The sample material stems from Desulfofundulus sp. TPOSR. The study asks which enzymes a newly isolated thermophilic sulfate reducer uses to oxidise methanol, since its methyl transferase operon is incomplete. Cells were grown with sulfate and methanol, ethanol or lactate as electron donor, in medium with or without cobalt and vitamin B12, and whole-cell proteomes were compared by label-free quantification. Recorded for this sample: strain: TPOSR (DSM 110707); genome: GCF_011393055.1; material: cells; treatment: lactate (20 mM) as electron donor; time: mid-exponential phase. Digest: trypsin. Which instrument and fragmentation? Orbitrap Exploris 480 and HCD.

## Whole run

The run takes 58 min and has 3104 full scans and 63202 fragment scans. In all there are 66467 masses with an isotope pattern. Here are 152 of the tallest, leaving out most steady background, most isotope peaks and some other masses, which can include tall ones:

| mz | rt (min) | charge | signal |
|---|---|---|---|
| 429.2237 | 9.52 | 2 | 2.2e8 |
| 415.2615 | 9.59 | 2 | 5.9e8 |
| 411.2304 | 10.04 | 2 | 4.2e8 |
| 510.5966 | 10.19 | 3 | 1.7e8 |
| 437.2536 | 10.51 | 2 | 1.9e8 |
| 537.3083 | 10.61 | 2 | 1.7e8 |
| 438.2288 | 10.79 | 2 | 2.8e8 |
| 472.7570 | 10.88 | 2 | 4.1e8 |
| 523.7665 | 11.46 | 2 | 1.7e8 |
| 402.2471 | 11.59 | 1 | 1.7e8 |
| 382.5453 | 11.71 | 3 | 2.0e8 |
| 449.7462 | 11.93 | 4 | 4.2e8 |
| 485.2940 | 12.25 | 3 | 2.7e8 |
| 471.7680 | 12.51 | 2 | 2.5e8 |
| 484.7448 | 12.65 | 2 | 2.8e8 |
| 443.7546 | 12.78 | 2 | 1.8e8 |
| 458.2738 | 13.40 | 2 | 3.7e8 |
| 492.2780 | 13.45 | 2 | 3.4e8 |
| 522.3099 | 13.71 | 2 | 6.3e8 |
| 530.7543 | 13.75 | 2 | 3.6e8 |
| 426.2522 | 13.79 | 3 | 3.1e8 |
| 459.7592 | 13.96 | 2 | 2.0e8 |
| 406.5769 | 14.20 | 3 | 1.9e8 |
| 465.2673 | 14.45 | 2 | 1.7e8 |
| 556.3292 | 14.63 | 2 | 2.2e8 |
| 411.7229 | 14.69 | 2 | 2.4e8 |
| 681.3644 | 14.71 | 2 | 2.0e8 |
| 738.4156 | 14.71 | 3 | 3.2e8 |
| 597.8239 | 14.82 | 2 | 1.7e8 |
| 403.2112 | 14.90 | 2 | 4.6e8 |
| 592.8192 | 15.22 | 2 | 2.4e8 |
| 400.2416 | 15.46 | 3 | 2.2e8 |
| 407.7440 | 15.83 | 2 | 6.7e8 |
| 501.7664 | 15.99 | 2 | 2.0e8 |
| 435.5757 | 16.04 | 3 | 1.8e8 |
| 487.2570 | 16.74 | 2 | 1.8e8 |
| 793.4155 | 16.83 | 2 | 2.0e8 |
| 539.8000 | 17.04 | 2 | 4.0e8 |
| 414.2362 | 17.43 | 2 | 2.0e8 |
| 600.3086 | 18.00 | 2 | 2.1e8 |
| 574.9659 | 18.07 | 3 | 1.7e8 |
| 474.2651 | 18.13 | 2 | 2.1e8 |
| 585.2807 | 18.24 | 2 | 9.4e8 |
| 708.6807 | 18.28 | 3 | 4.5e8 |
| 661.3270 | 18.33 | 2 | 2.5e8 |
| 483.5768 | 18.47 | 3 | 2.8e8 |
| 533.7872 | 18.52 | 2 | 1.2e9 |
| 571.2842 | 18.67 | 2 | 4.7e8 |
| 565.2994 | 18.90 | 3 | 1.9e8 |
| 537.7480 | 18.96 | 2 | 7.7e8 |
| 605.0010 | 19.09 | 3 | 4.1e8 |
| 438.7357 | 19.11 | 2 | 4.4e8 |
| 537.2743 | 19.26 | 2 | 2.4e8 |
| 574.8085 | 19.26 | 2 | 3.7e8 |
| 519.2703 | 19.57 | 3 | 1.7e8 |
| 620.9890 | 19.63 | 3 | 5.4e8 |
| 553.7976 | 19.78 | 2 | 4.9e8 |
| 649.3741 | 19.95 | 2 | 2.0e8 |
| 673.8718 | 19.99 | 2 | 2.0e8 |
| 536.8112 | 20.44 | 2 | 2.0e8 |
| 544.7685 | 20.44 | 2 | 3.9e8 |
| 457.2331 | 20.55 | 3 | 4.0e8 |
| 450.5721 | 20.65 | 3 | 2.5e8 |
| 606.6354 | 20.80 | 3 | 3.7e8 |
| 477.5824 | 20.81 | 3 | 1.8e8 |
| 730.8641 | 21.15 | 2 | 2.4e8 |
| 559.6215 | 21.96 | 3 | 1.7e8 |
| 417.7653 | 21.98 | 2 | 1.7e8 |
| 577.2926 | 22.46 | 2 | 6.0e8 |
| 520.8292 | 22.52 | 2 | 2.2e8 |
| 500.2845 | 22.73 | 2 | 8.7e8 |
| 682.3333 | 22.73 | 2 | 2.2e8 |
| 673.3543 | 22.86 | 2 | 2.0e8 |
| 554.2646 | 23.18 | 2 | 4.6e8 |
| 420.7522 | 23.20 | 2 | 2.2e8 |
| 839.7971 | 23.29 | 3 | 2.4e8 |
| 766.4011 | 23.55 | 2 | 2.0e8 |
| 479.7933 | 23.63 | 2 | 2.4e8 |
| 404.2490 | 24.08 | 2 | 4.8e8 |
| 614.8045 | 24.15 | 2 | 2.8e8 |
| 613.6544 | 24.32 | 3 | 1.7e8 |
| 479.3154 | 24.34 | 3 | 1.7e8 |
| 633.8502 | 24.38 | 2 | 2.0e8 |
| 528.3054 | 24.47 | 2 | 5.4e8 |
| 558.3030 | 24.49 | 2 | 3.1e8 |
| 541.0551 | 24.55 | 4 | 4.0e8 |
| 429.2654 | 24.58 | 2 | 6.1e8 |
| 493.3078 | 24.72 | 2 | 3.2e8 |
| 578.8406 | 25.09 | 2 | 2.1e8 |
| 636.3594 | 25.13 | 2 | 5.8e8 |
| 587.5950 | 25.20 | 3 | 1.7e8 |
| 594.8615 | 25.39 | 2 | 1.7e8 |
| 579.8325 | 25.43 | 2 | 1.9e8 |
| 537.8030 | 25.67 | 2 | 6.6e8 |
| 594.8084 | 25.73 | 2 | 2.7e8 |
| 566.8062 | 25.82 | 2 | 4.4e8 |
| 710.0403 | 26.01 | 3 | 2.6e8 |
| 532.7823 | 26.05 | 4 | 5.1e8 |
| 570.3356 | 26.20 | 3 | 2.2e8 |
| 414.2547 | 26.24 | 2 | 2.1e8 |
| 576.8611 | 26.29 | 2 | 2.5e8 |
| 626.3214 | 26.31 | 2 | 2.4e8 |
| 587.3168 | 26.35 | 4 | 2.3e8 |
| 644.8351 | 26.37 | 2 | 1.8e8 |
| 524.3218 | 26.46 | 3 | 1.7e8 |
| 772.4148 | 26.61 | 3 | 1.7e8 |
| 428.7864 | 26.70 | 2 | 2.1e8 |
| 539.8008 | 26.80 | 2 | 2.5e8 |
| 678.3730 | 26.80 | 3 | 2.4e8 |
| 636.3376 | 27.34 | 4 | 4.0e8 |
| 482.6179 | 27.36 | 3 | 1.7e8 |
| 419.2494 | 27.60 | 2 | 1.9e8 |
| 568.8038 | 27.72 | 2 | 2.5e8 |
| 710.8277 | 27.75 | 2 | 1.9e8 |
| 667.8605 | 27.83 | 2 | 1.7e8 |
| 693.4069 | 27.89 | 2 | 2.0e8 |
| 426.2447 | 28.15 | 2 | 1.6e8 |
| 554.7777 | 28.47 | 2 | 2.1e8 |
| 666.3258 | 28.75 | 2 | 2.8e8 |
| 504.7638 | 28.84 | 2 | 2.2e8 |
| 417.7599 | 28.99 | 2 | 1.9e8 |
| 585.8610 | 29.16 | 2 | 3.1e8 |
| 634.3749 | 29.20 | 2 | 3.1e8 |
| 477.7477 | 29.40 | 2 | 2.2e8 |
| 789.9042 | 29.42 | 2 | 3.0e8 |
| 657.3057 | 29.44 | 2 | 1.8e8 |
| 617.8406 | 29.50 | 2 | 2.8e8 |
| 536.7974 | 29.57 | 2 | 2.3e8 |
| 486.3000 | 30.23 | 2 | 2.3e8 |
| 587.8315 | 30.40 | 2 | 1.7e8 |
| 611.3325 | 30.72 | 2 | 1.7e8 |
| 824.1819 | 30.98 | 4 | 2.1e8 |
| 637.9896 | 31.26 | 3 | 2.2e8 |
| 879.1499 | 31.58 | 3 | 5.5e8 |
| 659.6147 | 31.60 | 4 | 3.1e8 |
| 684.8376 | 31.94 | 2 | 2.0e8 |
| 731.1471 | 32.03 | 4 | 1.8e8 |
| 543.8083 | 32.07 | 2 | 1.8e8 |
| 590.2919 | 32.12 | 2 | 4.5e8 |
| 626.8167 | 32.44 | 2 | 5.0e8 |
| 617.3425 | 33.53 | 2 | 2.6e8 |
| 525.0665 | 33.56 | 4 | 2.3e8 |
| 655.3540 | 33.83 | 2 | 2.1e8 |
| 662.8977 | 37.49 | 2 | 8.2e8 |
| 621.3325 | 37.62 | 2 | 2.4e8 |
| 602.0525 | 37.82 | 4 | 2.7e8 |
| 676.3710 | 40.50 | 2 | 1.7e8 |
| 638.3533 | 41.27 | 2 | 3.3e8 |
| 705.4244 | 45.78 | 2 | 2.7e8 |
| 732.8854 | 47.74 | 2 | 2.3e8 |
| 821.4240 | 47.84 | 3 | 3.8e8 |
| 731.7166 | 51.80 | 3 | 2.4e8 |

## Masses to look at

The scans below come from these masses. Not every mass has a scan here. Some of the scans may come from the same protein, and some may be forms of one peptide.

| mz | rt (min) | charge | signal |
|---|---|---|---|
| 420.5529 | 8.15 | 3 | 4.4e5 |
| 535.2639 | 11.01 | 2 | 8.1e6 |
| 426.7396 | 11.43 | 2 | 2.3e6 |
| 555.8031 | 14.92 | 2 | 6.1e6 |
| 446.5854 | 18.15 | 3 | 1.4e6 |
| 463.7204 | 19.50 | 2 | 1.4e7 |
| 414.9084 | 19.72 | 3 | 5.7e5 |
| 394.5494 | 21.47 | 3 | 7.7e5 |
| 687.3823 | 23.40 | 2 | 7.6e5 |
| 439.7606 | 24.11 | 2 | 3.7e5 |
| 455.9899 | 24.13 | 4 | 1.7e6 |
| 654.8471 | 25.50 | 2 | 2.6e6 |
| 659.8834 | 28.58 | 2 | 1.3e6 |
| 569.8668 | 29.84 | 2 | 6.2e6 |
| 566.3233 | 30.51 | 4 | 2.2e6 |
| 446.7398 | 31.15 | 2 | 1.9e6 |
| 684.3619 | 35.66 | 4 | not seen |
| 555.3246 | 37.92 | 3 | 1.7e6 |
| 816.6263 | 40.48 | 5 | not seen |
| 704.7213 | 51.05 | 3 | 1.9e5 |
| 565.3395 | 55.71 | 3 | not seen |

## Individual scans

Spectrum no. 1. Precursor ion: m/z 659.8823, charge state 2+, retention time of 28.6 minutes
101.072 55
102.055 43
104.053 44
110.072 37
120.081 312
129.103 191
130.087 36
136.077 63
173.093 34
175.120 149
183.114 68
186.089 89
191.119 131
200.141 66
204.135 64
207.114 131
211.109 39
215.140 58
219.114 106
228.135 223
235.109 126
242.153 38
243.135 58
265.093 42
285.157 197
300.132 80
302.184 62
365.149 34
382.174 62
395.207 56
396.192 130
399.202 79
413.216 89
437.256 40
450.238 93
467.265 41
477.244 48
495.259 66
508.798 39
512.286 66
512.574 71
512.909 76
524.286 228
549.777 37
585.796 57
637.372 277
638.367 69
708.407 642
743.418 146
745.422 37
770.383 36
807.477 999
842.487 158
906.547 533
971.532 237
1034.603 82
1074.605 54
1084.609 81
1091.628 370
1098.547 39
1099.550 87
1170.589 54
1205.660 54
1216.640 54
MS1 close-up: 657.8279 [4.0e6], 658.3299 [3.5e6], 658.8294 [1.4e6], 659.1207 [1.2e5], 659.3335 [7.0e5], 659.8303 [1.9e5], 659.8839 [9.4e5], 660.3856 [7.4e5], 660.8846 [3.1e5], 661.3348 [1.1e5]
Fragment ions:
175.120,y1 +R
437.256,y3 +VY
524.286,y4 +S
637.372,y5 +L
708.407,y6 +A
807.477,y7 +V
906.547,y8 +V
1034.603,y9 +Q
1091.628,y10 +G
1205.660,y11 +N
228.135,b2 +LN
285.157,b3 +G
413.216,b4 +Q
512.286,b5 +V
508.798,y9-H2O²⁺
1074.605,y10-NH3
211.109,b2-NH3
395.207,b4-H2O
396.192,b4-NH3
495.259,b5-NH3
200.141,a2
186.089,int GQ
300.132,int NGQ
399.202,int NGQV
101.072,imm Q
136.077,imm Y
ID: LNGQVVALSVYR
How sure: confident
From: DNA repair protein RecN (SAMN02745219_02221, A0A1M6I6M8, Desulfofundulus thermosubterraneus)

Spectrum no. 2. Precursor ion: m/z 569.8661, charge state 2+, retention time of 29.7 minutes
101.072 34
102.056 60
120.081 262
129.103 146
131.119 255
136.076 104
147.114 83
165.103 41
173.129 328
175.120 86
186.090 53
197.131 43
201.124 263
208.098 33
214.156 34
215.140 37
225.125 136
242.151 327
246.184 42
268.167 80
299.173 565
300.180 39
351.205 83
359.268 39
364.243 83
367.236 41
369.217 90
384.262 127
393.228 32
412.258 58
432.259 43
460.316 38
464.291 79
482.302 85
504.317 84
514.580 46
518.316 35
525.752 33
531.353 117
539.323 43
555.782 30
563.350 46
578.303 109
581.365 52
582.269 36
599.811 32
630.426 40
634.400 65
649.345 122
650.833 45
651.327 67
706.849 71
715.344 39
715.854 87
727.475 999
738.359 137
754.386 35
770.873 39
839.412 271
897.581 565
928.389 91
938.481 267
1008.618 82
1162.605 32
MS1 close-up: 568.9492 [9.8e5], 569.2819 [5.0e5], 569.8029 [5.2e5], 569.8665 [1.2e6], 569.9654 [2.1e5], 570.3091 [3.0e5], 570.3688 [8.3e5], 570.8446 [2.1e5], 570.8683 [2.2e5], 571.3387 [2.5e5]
Fragment ions:
147.114,y1 +K
246.184,y2 +V
359.268,y3 +I
460.316,y4 +T
531.353,y5 +A
630.426,y6 +V
727.475,y7 +P
364.243,y7²⁺
897.581,y9 +GL
242.151,b2 +LQ
299.173,b3 +G
412.258,b4 +L
129.103,y1-H2O
1008.618,y10-NH3
504.317,y10-H2O²⁺
225.125,b2-NH3
214.156,a2
384.262,a4
186.090,int QG
197.131,int PV
215.140,int TI
268.167,int GLP
367.236,int GLPV
369.217,int PVAT
482.302,int PVATI
581.365,int PVATIV
101.072,imm Q
ID: LQGLPVATIVK
How sure: confident
From: Dihydroorotase (pyrC, A0A1M6BSX6, Desulfofundulus thermosubterraneus)

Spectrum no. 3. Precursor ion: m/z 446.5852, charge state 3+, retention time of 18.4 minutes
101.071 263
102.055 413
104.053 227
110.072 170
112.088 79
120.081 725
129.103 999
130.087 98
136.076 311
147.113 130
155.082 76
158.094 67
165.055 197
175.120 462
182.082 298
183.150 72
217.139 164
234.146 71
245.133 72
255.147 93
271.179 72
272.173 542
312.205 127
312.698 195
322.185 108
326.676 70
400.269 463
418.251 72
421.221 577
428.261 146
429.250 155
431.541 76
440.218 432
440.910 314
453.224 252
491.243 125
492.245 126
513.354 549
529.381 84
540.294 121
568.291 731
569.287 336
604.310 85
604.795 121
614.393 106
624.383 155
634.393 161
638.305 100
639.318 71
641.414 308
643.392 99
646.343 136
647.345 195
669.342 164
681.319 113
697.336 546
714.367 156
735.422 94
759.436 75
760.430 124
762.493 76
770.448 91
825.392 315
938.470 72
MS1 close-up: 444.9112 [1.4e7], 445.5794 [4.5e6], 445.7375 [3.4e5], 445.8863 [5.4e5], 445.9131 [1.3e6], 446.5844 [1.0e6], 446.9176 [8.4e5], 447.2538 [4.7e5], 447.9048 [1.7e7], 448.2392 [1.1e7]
Fragment ions:
175.120,y1 +R
272.173,y2 +P
400.269,y3 +K
513.354,y4 +L
641.414,y5 +Q
770.448,y6 +E
421.221,b3 +RTY
568.291,b4 +F
697.336,b5 +E
825.392,b6 +Q
938.470,b7 +L
158.094,y1-NH3
255.147,y2-NH3
624.383,y5-NH3
312.698,y5-NH3²⁺
540.294,a4
669.342,a5
440.910,precursor-NH3³⁺
101.071,imm Q
102.055,imm E
112.088,imm R-NH3
120.081,imm F
136.076,imm Y
ID: RTYFEQLKPR
How sure: confident
From: Uncharacterized protein (SAMN02745219_00943, A0A1M6DJU8, Desulfofundulus thermosubterraneus)

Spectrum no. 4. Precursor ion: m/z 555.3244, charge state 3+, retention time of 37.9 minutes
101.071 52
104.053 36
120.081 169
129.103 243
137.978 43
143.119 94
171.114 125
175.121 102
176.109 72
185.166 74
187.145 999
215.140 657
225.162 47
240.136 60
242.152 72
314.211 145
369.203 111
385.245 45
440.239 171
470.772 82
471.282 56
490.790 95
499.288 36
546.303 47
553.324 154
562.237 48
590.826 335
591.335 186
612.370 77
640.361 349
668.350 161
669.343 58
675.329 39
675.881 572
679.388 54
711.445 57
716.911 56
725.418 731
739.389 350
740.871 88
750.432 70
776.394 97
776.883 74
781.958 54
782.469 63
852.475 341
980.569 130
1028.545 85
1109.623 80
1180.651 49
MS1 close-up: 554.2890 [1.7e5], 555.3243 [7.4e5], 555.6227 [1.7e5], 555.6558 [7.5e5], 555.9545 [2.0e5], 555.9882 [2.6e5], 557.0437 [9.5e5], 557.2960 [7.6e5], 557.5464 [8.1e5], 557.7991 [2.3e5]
Fragment ions:
175.121,y1 +R
369.203,y3 +GH
440.239,y4 +A
553.324,y5 +I
668.350,y6 +D
739.389,y7 +A
852.475,y8 +L
980.569,y9 +K
490.790,y9²⁺
1109.623,y10 +E
1180.651,y11 +A
590.826,y11²⁺
640.361,y12²⁺ +V
675.881,y13²⁺ +A
725.418,y14²⁺ +V
781.958,y15²⁺ +L
215.140,b2 +TL
314.211,b3 +V
385.245,b4 +A
546.303,y10-H2O²⁺
716.911,y14-NH3²⁺
187.145,a2
143.119,int VA-CO
171.114,int VA
242.152,int AVA
ID: TLVAVAEKLADIAGHR
How sure: confident
From: DNA repair protein RecN (SAMN02745219_02221, A0A1M6I6M8, Desulfofundulus thermosubterraneus)

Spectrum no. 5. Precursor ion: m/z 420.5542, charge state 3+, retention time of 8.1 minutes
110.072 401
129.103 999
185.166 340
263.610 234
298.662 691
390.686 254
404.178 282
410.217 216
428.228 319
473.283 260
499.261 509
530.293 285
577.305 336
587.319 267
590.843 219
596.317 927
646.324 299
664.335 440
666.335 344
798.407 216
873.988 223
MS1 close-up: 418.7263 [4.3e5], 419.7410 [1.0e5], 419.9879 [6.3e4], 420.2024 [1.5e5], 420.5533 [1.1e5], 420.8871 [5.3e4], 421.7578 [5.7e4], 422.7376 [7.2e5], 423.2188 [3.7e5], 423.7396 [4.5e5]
Fragment ions: nothing assigned
ID: no confident match

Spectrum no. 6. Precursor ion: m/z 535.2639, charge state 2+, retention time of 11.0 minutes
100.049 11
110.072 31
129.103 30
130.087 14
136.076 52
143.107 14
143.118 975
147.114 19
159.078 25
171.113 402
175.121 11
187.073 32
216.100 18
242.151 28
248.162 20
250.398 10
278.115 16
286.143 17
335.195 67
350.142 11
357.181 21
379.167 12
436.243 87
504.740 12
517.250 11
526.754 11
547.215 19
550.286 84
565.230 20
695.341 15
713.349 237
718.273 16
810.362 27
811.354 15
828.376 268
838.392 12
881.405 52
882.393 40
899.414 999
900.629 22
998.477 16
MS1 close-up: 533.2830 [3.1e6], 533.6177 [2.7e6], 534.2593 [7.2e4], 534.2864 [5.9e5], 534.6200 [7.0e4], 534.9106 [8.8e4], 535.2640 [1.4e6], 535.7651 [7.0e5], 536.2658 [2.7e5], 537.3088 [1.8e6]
Fragment ions:
147.114,y1 +K
248.162,y2 +T
335.195,y3 +S
436.243,y4 +T
550.286,y5 +N
713.349,y6 +Y
828.376,y7 +D
899.414,y8 +A
998.477,y9 +V
171.113,b2 +AV
242.151,b3 +A
357.181,b4 +D
129.103,y1-H2O
130.087,y1-NH3
695.341,y6-H2O
810.362,y7-H2O
811.354,y7-NH3
881.405,y8-H2O
882.393,y8-NH3
143.118,a2
526.754,precursor-NH3²⁺
159.078,int AD-CO
187.073,int AD
216.100,int NT
278.115,int YN
286.143,int VAD
136.076,imm Y
ID: AVADYNTSTK
How sure: confident
From: Dihydroorotase (pyrC, A0A1M6BSX6, Desulfofundulus thermosubterraneus)

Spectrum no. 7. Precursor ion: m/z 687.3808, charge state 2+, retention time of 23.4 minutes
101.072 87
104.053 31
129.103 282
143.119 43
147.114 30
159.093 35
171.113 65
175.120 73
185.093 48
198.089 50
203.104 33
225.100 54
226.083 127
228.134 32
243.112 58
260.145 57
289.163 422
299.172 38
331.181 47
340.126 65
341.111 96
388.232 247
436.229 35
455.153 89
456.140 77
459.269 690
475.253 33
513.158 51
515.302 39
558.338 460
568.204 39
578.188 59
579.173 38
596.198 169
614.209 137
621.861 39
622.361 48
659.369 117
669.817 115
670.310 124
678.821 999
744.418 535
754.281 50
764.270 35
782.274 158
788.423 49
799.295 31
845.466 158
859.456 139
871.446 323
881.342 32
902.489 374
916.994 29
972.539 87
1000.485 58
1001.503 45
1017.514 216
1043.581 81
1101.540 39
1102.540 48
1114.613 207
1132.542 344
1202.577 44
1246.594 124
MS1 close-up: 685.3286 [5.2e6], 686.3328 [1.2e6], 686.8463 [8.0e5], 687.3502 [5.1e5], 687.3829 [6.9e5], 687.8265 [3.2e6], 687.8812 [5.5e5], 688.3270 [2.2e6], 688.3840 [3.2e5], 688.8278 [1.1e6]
Fragment ions:
147.114,y1 +K
475.253,y5
659.369,y7 +IA
788.423,y8 +E
859.456,y9 +A
972.539,y10 +L
1043.581,y11 +A
1114.613,y12 +A
621.861,y13²⁺ +K
260.145,b2 +MK
331.181,b3 +A
515.302,b5 +AL
129.103,y1-H2O
104.053,imm M
622.361,y13²⁺ 13C
ID: MKAALAEIAAAGEK
How sure: fairly confident
From: Endonuclease, Uma2 family (Restriction endonuclease fold) (SAMN02745219_01528, A0A1M6FRU1, Desulfofundulus thermosubterraneus)

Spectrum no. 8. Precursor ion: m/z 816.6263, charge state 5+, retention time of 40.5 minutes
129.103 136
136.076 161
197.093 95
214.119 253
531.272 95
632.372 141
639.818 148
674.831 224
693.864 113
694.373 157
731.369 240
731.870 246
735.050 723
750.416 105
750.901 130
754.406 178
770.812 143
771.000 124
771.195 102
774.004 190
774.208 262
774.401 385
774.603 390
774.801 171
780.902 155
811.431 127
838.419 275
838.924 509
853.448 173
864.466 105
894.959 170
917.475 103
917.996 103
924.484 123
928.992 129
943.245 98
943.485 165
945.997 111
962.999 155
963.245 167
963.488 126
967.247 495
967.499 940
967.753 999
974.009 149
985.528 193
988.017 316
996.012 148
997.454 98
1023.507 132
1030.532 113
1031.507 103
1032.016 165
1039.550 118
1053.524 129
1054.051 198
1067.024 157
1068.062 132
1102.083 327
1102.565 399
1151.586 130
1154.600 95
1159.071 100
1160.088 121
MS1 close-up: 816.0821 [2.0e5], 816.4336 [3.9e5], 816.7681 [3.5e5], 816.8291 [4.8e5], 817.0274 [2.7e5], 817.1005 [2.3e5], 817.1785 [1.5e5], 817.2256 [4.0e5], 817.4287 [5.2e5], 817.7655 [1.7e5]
Fragment ions:
853.448,y7
924.484,y8 +A
531.272,y9²⁺ +H
674.831,y12²⁺ +ATD
731.369,y13²⁺ +I
780.902,y14²⁺ +V
838.419,y15²⁺ +D
894.959,y16²⁺ +I
974.009,y18²⁺ +GT
1031.507,y19²⁺ +D
1067.024,y20²⁺ +A
1159.071,y22²⁺ +AL
774.004,y36⁵⁺
214.119,b2 +VN
1151.586,b10
917.475,b17²⁺
129.103,y1-H2O
197.093,b2-NH3
731.870,y13²⁺ 13C
774.208,y36⁵⁺ 13C
838.924,y15²⁺ 13C
1032.016,y19²⁺ 13C
ID: VNPPLRTEEDVAALKEALADGTIDVIATDHAPHTLEEK
How sure: fairly confident
From: Dihydroorotase (pyrC, A0A1M6BSX6, Desulfofundulus thermosubterraneus)

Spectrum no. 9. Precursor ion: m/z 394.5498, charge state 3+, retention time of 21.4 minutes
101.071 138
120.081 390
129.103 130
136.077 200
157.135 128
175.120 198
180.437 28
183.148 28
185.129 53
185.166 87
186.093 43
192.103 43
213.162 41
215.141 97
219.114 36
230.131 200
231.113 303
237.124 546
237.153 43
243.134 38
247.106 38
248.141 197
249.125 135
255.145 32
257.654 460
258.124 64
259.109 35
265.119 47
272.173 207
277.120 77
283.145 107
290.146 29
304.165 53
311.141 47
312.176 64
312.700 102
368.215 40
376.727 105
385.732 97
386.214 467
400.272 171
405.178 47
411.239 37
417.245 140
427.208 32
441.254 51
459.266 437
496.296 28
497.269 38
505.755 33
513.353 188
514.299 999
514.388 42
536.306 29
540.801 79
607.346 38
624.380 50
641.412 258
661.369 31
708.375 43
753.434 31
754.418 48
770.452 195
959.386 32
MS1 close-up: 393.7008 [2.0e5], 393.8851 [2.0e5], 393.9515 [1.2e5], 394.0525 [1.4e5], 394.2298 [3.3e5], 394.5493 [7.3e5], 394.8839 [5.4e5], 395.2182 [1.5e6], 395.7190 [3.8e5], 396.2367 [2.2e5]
Compared with scan 3, the neutral mass is about 156.11 Da lighter. Shared peaks include that scan's y1, y2, y3, y4, y5 and y6. Moved by the same mass: scan 3's b3 to 265.119 (b2 here).
Fragment ions:
175.120,y1 +R
272.173,y2 +P
400.272,y3 +K
513.353,y4 +L
641.412,y5 +Q
770.452,y6 +E
385.732,y6²⁺
459.266,y7²⁺ +F
540.801,y8²⁺ +Y
265.119,b2 +TY
255.145,y2-NH3
624.380,y5-NH3
312.700,y5-NH3²⁺
753.434,y6-NH3
376.727,y6-H2O²⁺
247.106,b2-H2O
237.124,a2
249.125,int FE-CO
259.109,int FE-H2O
277.120,int FE
283.145,int YF-CO
311.141,int YF
405.178,int FEQ
101.071,imm Q
120.081,imm F
136.077,imm Y
ID: TYFEQLKPR
How sure: confident
From: Uncharacterized protein (SAMN02745219_00943, A0A1M6DJU8, Desulfofundulus thermosubterraneus)

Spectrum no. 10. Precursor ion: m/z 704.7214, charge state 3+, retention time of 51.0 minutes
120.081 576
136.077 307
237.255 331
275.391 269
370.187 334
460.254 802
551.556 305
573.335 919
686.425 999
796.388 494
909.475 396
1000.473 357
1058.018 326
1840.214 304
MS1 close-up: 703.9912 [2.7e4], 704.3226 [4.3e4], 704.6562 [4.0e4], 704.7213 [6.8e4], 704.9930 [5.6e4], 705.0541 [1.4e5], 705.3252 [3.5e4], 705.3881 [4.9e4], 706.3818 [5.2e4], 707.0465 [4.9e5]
Fragment ions: nothing assigned
ID: none found

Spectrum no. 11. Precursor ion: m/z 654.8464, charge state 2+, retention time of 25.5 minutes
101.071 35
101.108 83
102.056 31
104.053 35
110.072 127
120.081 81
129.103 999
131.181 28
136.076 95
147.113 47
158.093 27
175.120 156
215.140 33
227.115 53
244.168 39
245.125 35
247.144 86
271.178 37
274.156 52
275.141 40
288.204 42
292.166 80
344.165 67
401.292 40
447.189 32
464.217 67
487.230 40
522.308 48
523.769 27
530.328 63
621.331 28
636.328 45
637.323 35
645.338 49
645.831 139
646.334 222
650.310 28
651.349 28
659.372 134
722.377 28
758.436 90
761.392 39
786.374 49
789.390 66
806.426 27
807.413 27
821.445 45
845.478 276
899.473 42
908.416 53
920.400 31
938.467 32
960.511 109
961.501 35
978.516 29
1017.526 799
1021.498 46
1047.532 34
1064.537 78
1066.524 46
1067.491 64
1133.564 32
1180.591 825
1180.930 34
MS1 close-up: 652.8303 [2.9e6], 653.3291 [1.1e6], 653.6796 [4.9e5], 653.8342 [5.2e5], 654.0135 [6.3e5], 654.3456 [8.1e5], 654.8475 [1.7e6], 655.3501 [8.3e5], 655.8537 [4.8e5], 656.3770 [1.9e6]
Fragment ions:
175.120,y1 +R
288.204,y2 +L
401.292,y3 +I
530.328,y4 +E
659.372,y5 +E
758.436,y6 +V
845.478,y7 +S
960.511,y8 +D
1017.526,y9 +G
1180.591,y10 +Y
292.166,b2 +KY
464.217,b4 +GD
650.310,b6 +SV
908.416,b8 +EE
1021.498,b9 +I
158.093,y1-NH3
271.178,y2-NH3
274.156,b2-H2O
275.141,b2-NH3
447.189,b4-NH3
101.108,a1
645.831,precursor-H2O²⁺
646.334,precursor-NH3²⁺
102.056,imm E
136.076,imm Y
ID: KYGDSVEEILR
How sure: confident
From: DNA repair protein RecN (SAMN02745219_02221, A0A1M6I6M8, Desulfofundulus thermosubterraneus)

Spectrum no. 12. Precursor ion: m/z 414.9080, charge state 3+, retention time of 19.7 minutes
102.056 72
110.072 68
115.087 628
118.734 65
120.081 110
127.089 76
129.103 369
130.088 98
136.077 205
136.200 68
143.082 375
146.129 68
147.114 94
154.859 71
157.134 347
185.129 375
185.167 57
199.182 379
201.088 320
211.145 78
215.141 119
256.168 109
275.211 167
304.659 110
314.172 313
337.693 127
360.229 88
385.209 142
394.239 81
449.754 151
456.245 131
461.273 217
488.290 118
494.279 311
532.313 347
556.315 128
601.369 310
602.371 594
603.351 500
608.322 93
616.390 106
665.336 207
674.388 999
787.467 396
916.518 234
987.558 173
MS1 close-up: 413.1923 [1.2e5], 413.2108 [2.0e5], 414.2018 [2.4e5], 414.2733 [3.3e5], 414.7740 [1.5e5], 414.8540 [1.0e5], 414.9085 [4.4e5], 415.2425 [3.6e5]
Fragment ions:
147.114,y1 +K
275.211,y2 +K
461.273,y4 +GE
532.313,y5 +A
603.351,y6 +A
674.388,y7 +A
337.693,y7²⁺
787.467,y8 +I
394.239,y8²⁺
916.518,y9 +E
987.558,y10 +A
494.279,y10²⁺
143.082,b2 +AA
256.168,b3 +L
456.245,b5 +AE
129.103,y1-H2O
130.088,y1-NH3
449.754,y9-H2O²⁺
115.087,a2
157.134,int AL-CO
185.129,int AL
201.088,int AE
314.172,int LAE
385.209,int ALAE
102.056,imm E
ID: AALAEIAAAGEKK
How sure: confident
From: Endonuclease, Uma2 family (Restriction endonuclease fold) (SAMN02745219_01528, A0A1M6FRU1, Desulfofundulus thermosubterraneus)

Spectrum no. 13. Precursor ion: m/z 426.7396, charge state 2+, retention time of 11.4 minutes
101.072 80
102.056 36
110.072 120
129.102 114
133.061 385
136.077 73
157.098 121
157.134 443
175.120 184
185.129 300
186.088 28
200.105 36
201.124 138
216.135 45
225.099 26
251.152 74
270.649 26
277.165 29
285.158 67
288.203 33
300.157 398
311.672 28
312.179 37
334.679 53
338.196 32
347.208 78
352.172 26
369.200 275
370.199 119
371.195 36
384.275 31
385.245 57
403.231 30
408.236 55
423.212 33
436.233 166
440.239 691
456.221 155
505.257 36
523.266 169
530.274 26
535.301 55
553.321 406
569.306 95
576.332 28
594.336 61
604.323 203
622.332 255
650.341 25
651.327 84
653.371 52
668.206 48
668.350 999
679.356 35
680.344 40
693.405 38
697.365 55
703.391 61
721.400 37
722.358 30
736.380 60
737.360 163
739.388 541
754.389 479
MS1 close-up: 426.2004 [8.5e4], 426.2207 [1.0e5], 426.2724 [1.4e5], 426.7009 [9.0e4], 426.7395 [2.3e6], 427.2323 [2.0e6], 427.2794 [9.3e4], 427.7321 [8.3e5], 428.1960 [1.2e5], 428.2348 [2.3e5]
Relative to scan 4, this peptide measures about 811.49 Da lighter. Shared peaks include that scan's y1, y3, y4, y5, y6 and y7.
Fragment ions:
175.120,y1 +R
312.179,y2 +H
369.200,y3 +G
440.239,y4 +A
553.321,y5 +I
277.165,y5²⁺
668.350,y6 +D
334.679,y6²⁺
739.388,y7 +A
370.199,y7²⁺
185.129,b2 +LA
300.157,b3 +D
352.172,y3-NH3
423.212,y4-NH3
650.341,y6-H2O
651.327,y6-NH3
722.358,y7-NH3
157.134,a2
371.195,int ADIA
110.072,imm H
ID: LADIAGHR
How sure: confident
From: DNA repair protein RecN (SAMN02745219_02221, A0A1M6I6M8, Desulfofundulus thermosubterraneus)

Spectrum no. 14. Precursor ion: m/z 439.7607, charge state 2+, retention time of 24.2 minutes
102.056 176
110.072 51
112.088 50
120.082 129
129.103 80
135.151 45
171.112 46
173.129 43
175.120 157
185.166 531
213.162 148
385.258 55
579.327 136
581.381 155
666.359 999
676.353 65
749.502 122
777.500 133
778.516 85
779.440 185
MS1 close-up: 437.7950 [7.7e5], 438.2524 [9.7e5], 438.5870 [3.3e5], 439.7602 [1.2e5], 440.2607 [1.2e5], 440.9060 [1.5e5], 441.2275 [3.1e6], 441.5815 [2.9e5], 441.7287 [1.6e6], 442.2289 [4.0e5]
Fragment ions:
175.120,y1 +R
579.327,y5
666.359,y6 +S
779.440,y7 +L
213.162,b2 +VL
185.166,a2
112.088,imm R-NH3
120.082,imm F
ID: VLSGFTVR
How sure: confident
From: Endonuclease, Uma2 family (Restriction endonuclease fold) (SAMN02745219_01528, A0A1M6FRU1, Desulfofundulus thermosubterraneus)

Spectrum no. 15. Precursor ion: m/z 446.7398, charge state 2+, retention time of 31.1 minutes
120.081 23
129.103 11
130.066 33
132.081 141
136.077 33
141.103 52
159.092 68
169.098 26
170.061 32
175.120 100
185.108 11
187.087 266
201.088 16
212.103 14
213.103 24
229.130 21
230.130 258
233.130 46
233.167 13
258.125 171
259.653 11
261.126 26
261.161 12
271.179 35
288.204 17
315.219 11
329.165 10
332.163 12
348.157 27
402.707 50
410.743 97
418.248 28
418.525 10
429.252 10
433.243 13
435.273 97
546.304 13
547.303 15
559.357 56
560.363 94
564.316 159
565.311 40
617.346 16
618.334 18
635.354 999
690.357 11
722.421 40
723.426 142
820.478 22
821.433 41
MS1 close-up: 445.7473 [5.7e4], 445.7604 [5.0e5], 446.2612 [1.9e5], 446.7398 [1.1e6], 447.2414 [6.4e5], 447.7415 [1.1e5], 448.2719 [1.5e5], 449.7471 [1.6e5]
Fragment ions:
175.120,y1 +R
288.204,y2 +I
435.273,y3 +F
564.316,y4 +E
635.354,y5 +A
821.433,y6 +W
258.125,b2 +AW
329.165,b3 +A
271.179,y2-NH3
418.248,y3-NH3
546.304,y4-H2O
617.346,y5-H2O
402.707,y6-NH3²⁺
230.130,a2
201.088,int AE
233.167,int FI-CO
261.161,int FI
348.157,int AEF
120.081,imm F
159.092,imm W
ID: AWAEFIR
How sure: confident
From: DNA repair protein RecN (SAMN02745219_02221, A0A1M6I6M8, Desulfofundulus thermosubterraneus)

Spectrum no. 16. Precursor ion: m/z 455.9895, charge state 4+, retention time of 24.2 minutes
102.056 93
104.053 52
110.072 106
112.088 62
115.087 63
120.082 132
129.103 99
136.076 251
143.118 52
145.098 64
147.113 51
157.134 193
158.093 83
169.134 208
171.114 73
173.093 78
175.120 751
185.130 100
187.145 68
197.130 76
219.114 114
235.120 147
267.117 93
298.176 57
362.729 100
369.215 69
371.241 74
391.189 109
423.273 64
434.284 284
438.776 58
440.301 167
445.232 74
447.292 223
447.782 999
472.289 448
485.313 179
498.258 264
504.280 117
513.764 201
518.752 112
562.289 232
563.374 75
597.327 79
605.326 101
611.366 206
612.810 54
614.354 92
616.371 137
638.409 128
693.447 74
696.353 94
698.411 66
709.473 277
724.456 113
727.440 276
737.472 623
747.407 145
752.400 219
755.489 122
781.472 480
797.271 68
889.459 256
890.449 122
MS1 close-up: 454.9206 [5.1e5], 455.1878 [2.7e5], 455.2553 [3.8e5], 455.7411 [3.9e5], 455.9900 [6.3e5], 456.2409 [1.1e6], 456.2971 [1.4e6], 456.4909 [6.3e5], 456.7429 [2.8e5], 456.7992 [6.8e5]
Fragment ions:
175.120,y1 +R
391.189,y3 +TD
504.280,y4 +L
605.326,y5 +T
752.400,y6 +F
889.459,y7 +H
445.232,y7²⁺
513.764,y8²⁺ +H
562.289,y9²⁺ +P
612.810,y10²⁺ +T
197.130,b2 +PV
298.176,b3 +T
369.215,b4 +A
498.258,b5 +E
597.327,b6 +V
158.093,y1-NH3
169.134,a2
102.056,imm E
110.072,imm H
112.088,imm R-NH3
120.082,imm F
ID: PVTAEVTPHHFTLTDR
How sure: confident
From: Dihydroorotase (pyrC, A0A1M6BSX6, Desulfofundulus thermosubterraneus)

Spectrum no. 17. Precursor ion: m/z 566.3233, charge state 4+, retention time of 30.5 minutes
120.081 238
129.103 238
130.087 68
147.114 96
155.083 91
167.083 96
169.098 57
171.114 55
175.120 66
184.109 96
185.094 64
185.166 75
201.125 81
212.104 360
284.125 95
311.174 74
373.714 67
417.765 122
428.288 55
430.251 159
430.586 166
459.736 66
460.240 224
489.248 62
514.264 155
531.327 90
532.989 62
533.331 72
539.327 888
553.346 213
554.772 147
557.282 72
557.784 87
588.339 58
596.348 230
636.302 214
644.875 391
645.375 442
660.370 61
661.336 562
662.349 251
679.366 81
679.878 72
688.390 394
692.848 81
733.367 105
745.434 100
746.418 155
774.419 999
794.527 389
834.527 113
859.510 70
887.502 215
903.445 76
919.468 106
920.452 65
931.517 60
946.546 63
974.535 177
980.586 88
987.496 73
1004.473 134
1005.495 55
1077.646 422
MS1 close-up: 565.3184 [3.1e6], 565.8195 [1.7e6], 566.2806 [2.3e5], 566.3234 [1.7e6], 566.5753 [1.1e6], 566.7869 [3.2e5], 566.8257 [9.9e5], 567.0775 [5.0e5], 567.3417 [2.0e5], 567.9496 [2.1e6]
Fragment ions:
147.114,y1 +K
428.288,y4 +PLA
794.527,y7 +PLR
980.586,y9 +GE
1077.646,y10 +P
539.327,y10²⁺
596.348,y11²⁺ +N
644.875,y12²⁺ +P
430.251,y12³⁺
688.390,y13²⁺ +S
514.264,b4
661.336,b5 +F
774.419,b6 +L
887.502,b7 +I
974.535,b8 +S
129.103,y1-H2O
130.087,y1-NH3
201.125,y2-NH3
679.878,y13-NH3²⁺
184.109,b3-H2O²⁺
746.418,a6
859.510,a7
946.546,a8
155.083,int PG
167.083,int SP-H2O
185.094,int SP
212.104,int PN
284.125,int PGE
120.081,imm F
430.586,y12³⁺ 13C
645.375,y12²⁺ 13C
ID: ERVEFLISPNPGEPLRPLAK
How sure: confident
From: DNA repair protein RecN (SAMN02745219_02221, A0A1M6I6M8, Desulfofundulus thermosubterraneus)

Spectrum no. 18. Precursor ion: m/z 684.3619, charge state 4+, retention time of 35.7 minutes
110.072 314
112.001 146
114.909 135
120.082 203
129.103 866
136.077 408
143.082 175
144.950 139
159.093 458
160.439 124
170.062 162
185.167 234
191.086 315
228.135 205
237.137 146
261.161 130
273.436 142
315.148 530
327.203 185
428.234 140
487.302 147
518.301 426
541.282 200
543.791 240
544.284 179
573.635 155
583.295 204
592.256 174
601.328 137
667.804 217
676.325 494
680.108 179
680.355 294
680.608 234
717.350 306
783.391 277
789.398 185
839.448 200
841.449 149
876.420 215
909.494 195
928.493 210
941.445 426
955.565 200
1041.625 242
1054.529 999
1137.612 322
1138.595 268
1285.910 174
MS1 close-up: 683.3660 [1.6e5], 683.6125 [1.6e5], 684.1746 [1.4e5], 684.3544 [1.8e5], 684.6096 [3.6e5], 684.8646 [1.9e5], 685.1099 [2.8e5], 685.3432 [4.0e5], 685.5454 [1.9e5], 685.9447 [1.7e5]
Fragment ions: nothing assigned
ID: unassigned

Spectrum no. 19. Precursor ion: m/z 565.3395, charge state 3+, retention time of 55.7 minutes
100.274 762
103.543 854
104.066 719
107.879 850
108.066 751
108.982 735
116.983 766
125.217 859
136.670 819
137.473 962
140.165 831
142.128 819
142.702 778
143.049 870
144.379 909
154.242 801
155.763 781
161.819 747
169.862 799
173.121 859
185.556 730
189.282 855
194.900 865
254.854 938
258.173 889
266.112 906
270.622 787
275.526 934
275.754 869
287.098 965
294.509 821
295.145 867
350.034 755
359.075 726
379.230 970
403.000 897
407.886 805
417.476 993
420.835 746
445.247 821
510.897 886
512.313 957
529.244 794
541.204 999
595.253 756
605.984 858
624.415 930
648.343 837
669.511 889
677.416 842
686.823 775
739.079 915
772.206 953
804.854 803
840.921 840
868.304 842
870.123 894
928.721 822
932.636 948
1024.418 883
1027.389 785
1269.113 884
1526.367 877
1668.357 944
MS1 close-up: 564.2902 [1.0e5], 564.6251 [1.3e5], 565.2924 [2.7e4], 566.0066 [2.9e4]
Fragment ions: nothing assigned
ID: not identified

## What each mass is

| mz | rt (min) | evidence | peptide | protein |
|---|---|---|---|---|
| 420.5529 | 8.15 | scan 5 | unassigned | - |
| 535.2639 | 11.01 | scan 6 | AVADYNTSTK | pyrC |
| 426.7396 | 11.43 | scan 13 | LADIAGHR | DNA repair protein RecN (A0A1M6I6M8) |
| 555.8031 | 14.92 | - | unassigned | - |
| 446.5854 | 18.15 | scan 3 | RTYFEQLKPR | Uncharacterized protein (A0A1M6DJU8) |
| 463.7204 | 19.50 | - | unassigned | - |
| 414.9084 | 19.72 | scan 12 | AALAEIAAAGEKK | Endonuclease, Uma2 family (Restriction endonuclease fold) (A0A1M6FRU1) |
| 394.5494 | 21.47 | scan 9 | TYFEQLKPR | Uncharacterized protein (A0A1M6DJU8) |
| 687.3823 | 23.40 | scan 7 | MKAALAEIAAAGEK | Endonuclease, Uma2 family (Restriction endonuclease fold) (A0A1M6FRU1) |
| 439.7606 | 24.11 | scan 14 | VLSGFTVR | Endonuclease, Uma2 family (Restriction endonuclease fold) (A0A1M6FRU1) |
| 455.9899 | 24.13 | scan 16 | PVTAEVTPHHFTLTDR | pyrC |
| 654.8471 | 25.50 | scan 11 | KYGDSVEEILR | DNA repair protein RecN (A0A1M6I6M8) |
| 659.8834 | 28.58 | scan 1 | LNGQVVALSVYR | DNA repair protein RecN (A0A1M6I6M8) |
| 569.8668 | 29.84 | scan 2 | LQGLPVATIVK | pyrC |
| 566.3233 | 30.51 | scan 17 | ERVEFLISPNPGEPLRPLAK | DNA repair protein RecN (A0A1M6I6M8) |
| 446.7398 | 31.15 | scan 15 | AWAEFIR | DNA repair protein RecN (A0A1M6I6M8) |
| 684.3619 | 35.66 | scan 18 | unassigned | - |
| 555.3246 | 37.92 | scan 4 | TLVAVAEKLADIAGHR | DNA repair protein RecN (A0A1M6I6M8) |
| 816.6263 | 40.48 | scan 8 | VNPPLRTEEDVAALKEALADGTIDVIATDHAPHTLEEK | pyrC |
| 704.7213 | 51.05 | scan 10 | unassigned | - |
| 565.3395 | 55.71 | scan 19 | unassigned | - |

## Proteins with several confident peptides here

- Scans 1, 4, 11, 13, 15 and 17: 6 peptides of DNA repair protein RecN (SAMN02745219_02221, A0A1M6I6M8, Desulfofundulus thermosubterraneus). These scans cover residues 50-56, 109-120, 318-328, 413-432 and 472-487 of its 563 residues.
- Scans 2, 6, 8 and 16: 4 peptides of Dihydroorotase (pyrC, A0A1M6BSX6, Desulfofundulus thermosubterraneus). These scans cover residues 252-315 and 408-418 of its 431 residues.
- Scans 3 and 9: 2 peptides of Uncharacterized protein (SAMN02745219_00943, A0A1M6DJU8, Desulfofundulus thermosubterraneus). These scans cover residues 36-45 of its 143 residues.
- Scans 7, 12 and 14: 3 peptides of Endonuclease, Uma2 family (Restriction endonuclease fold) (SAMN02745219_01528, A0A1M6FRU1, Desulfofundulus thermosubterraneus). These scans cover residues 1-15 and 176-183 of its 192 residues.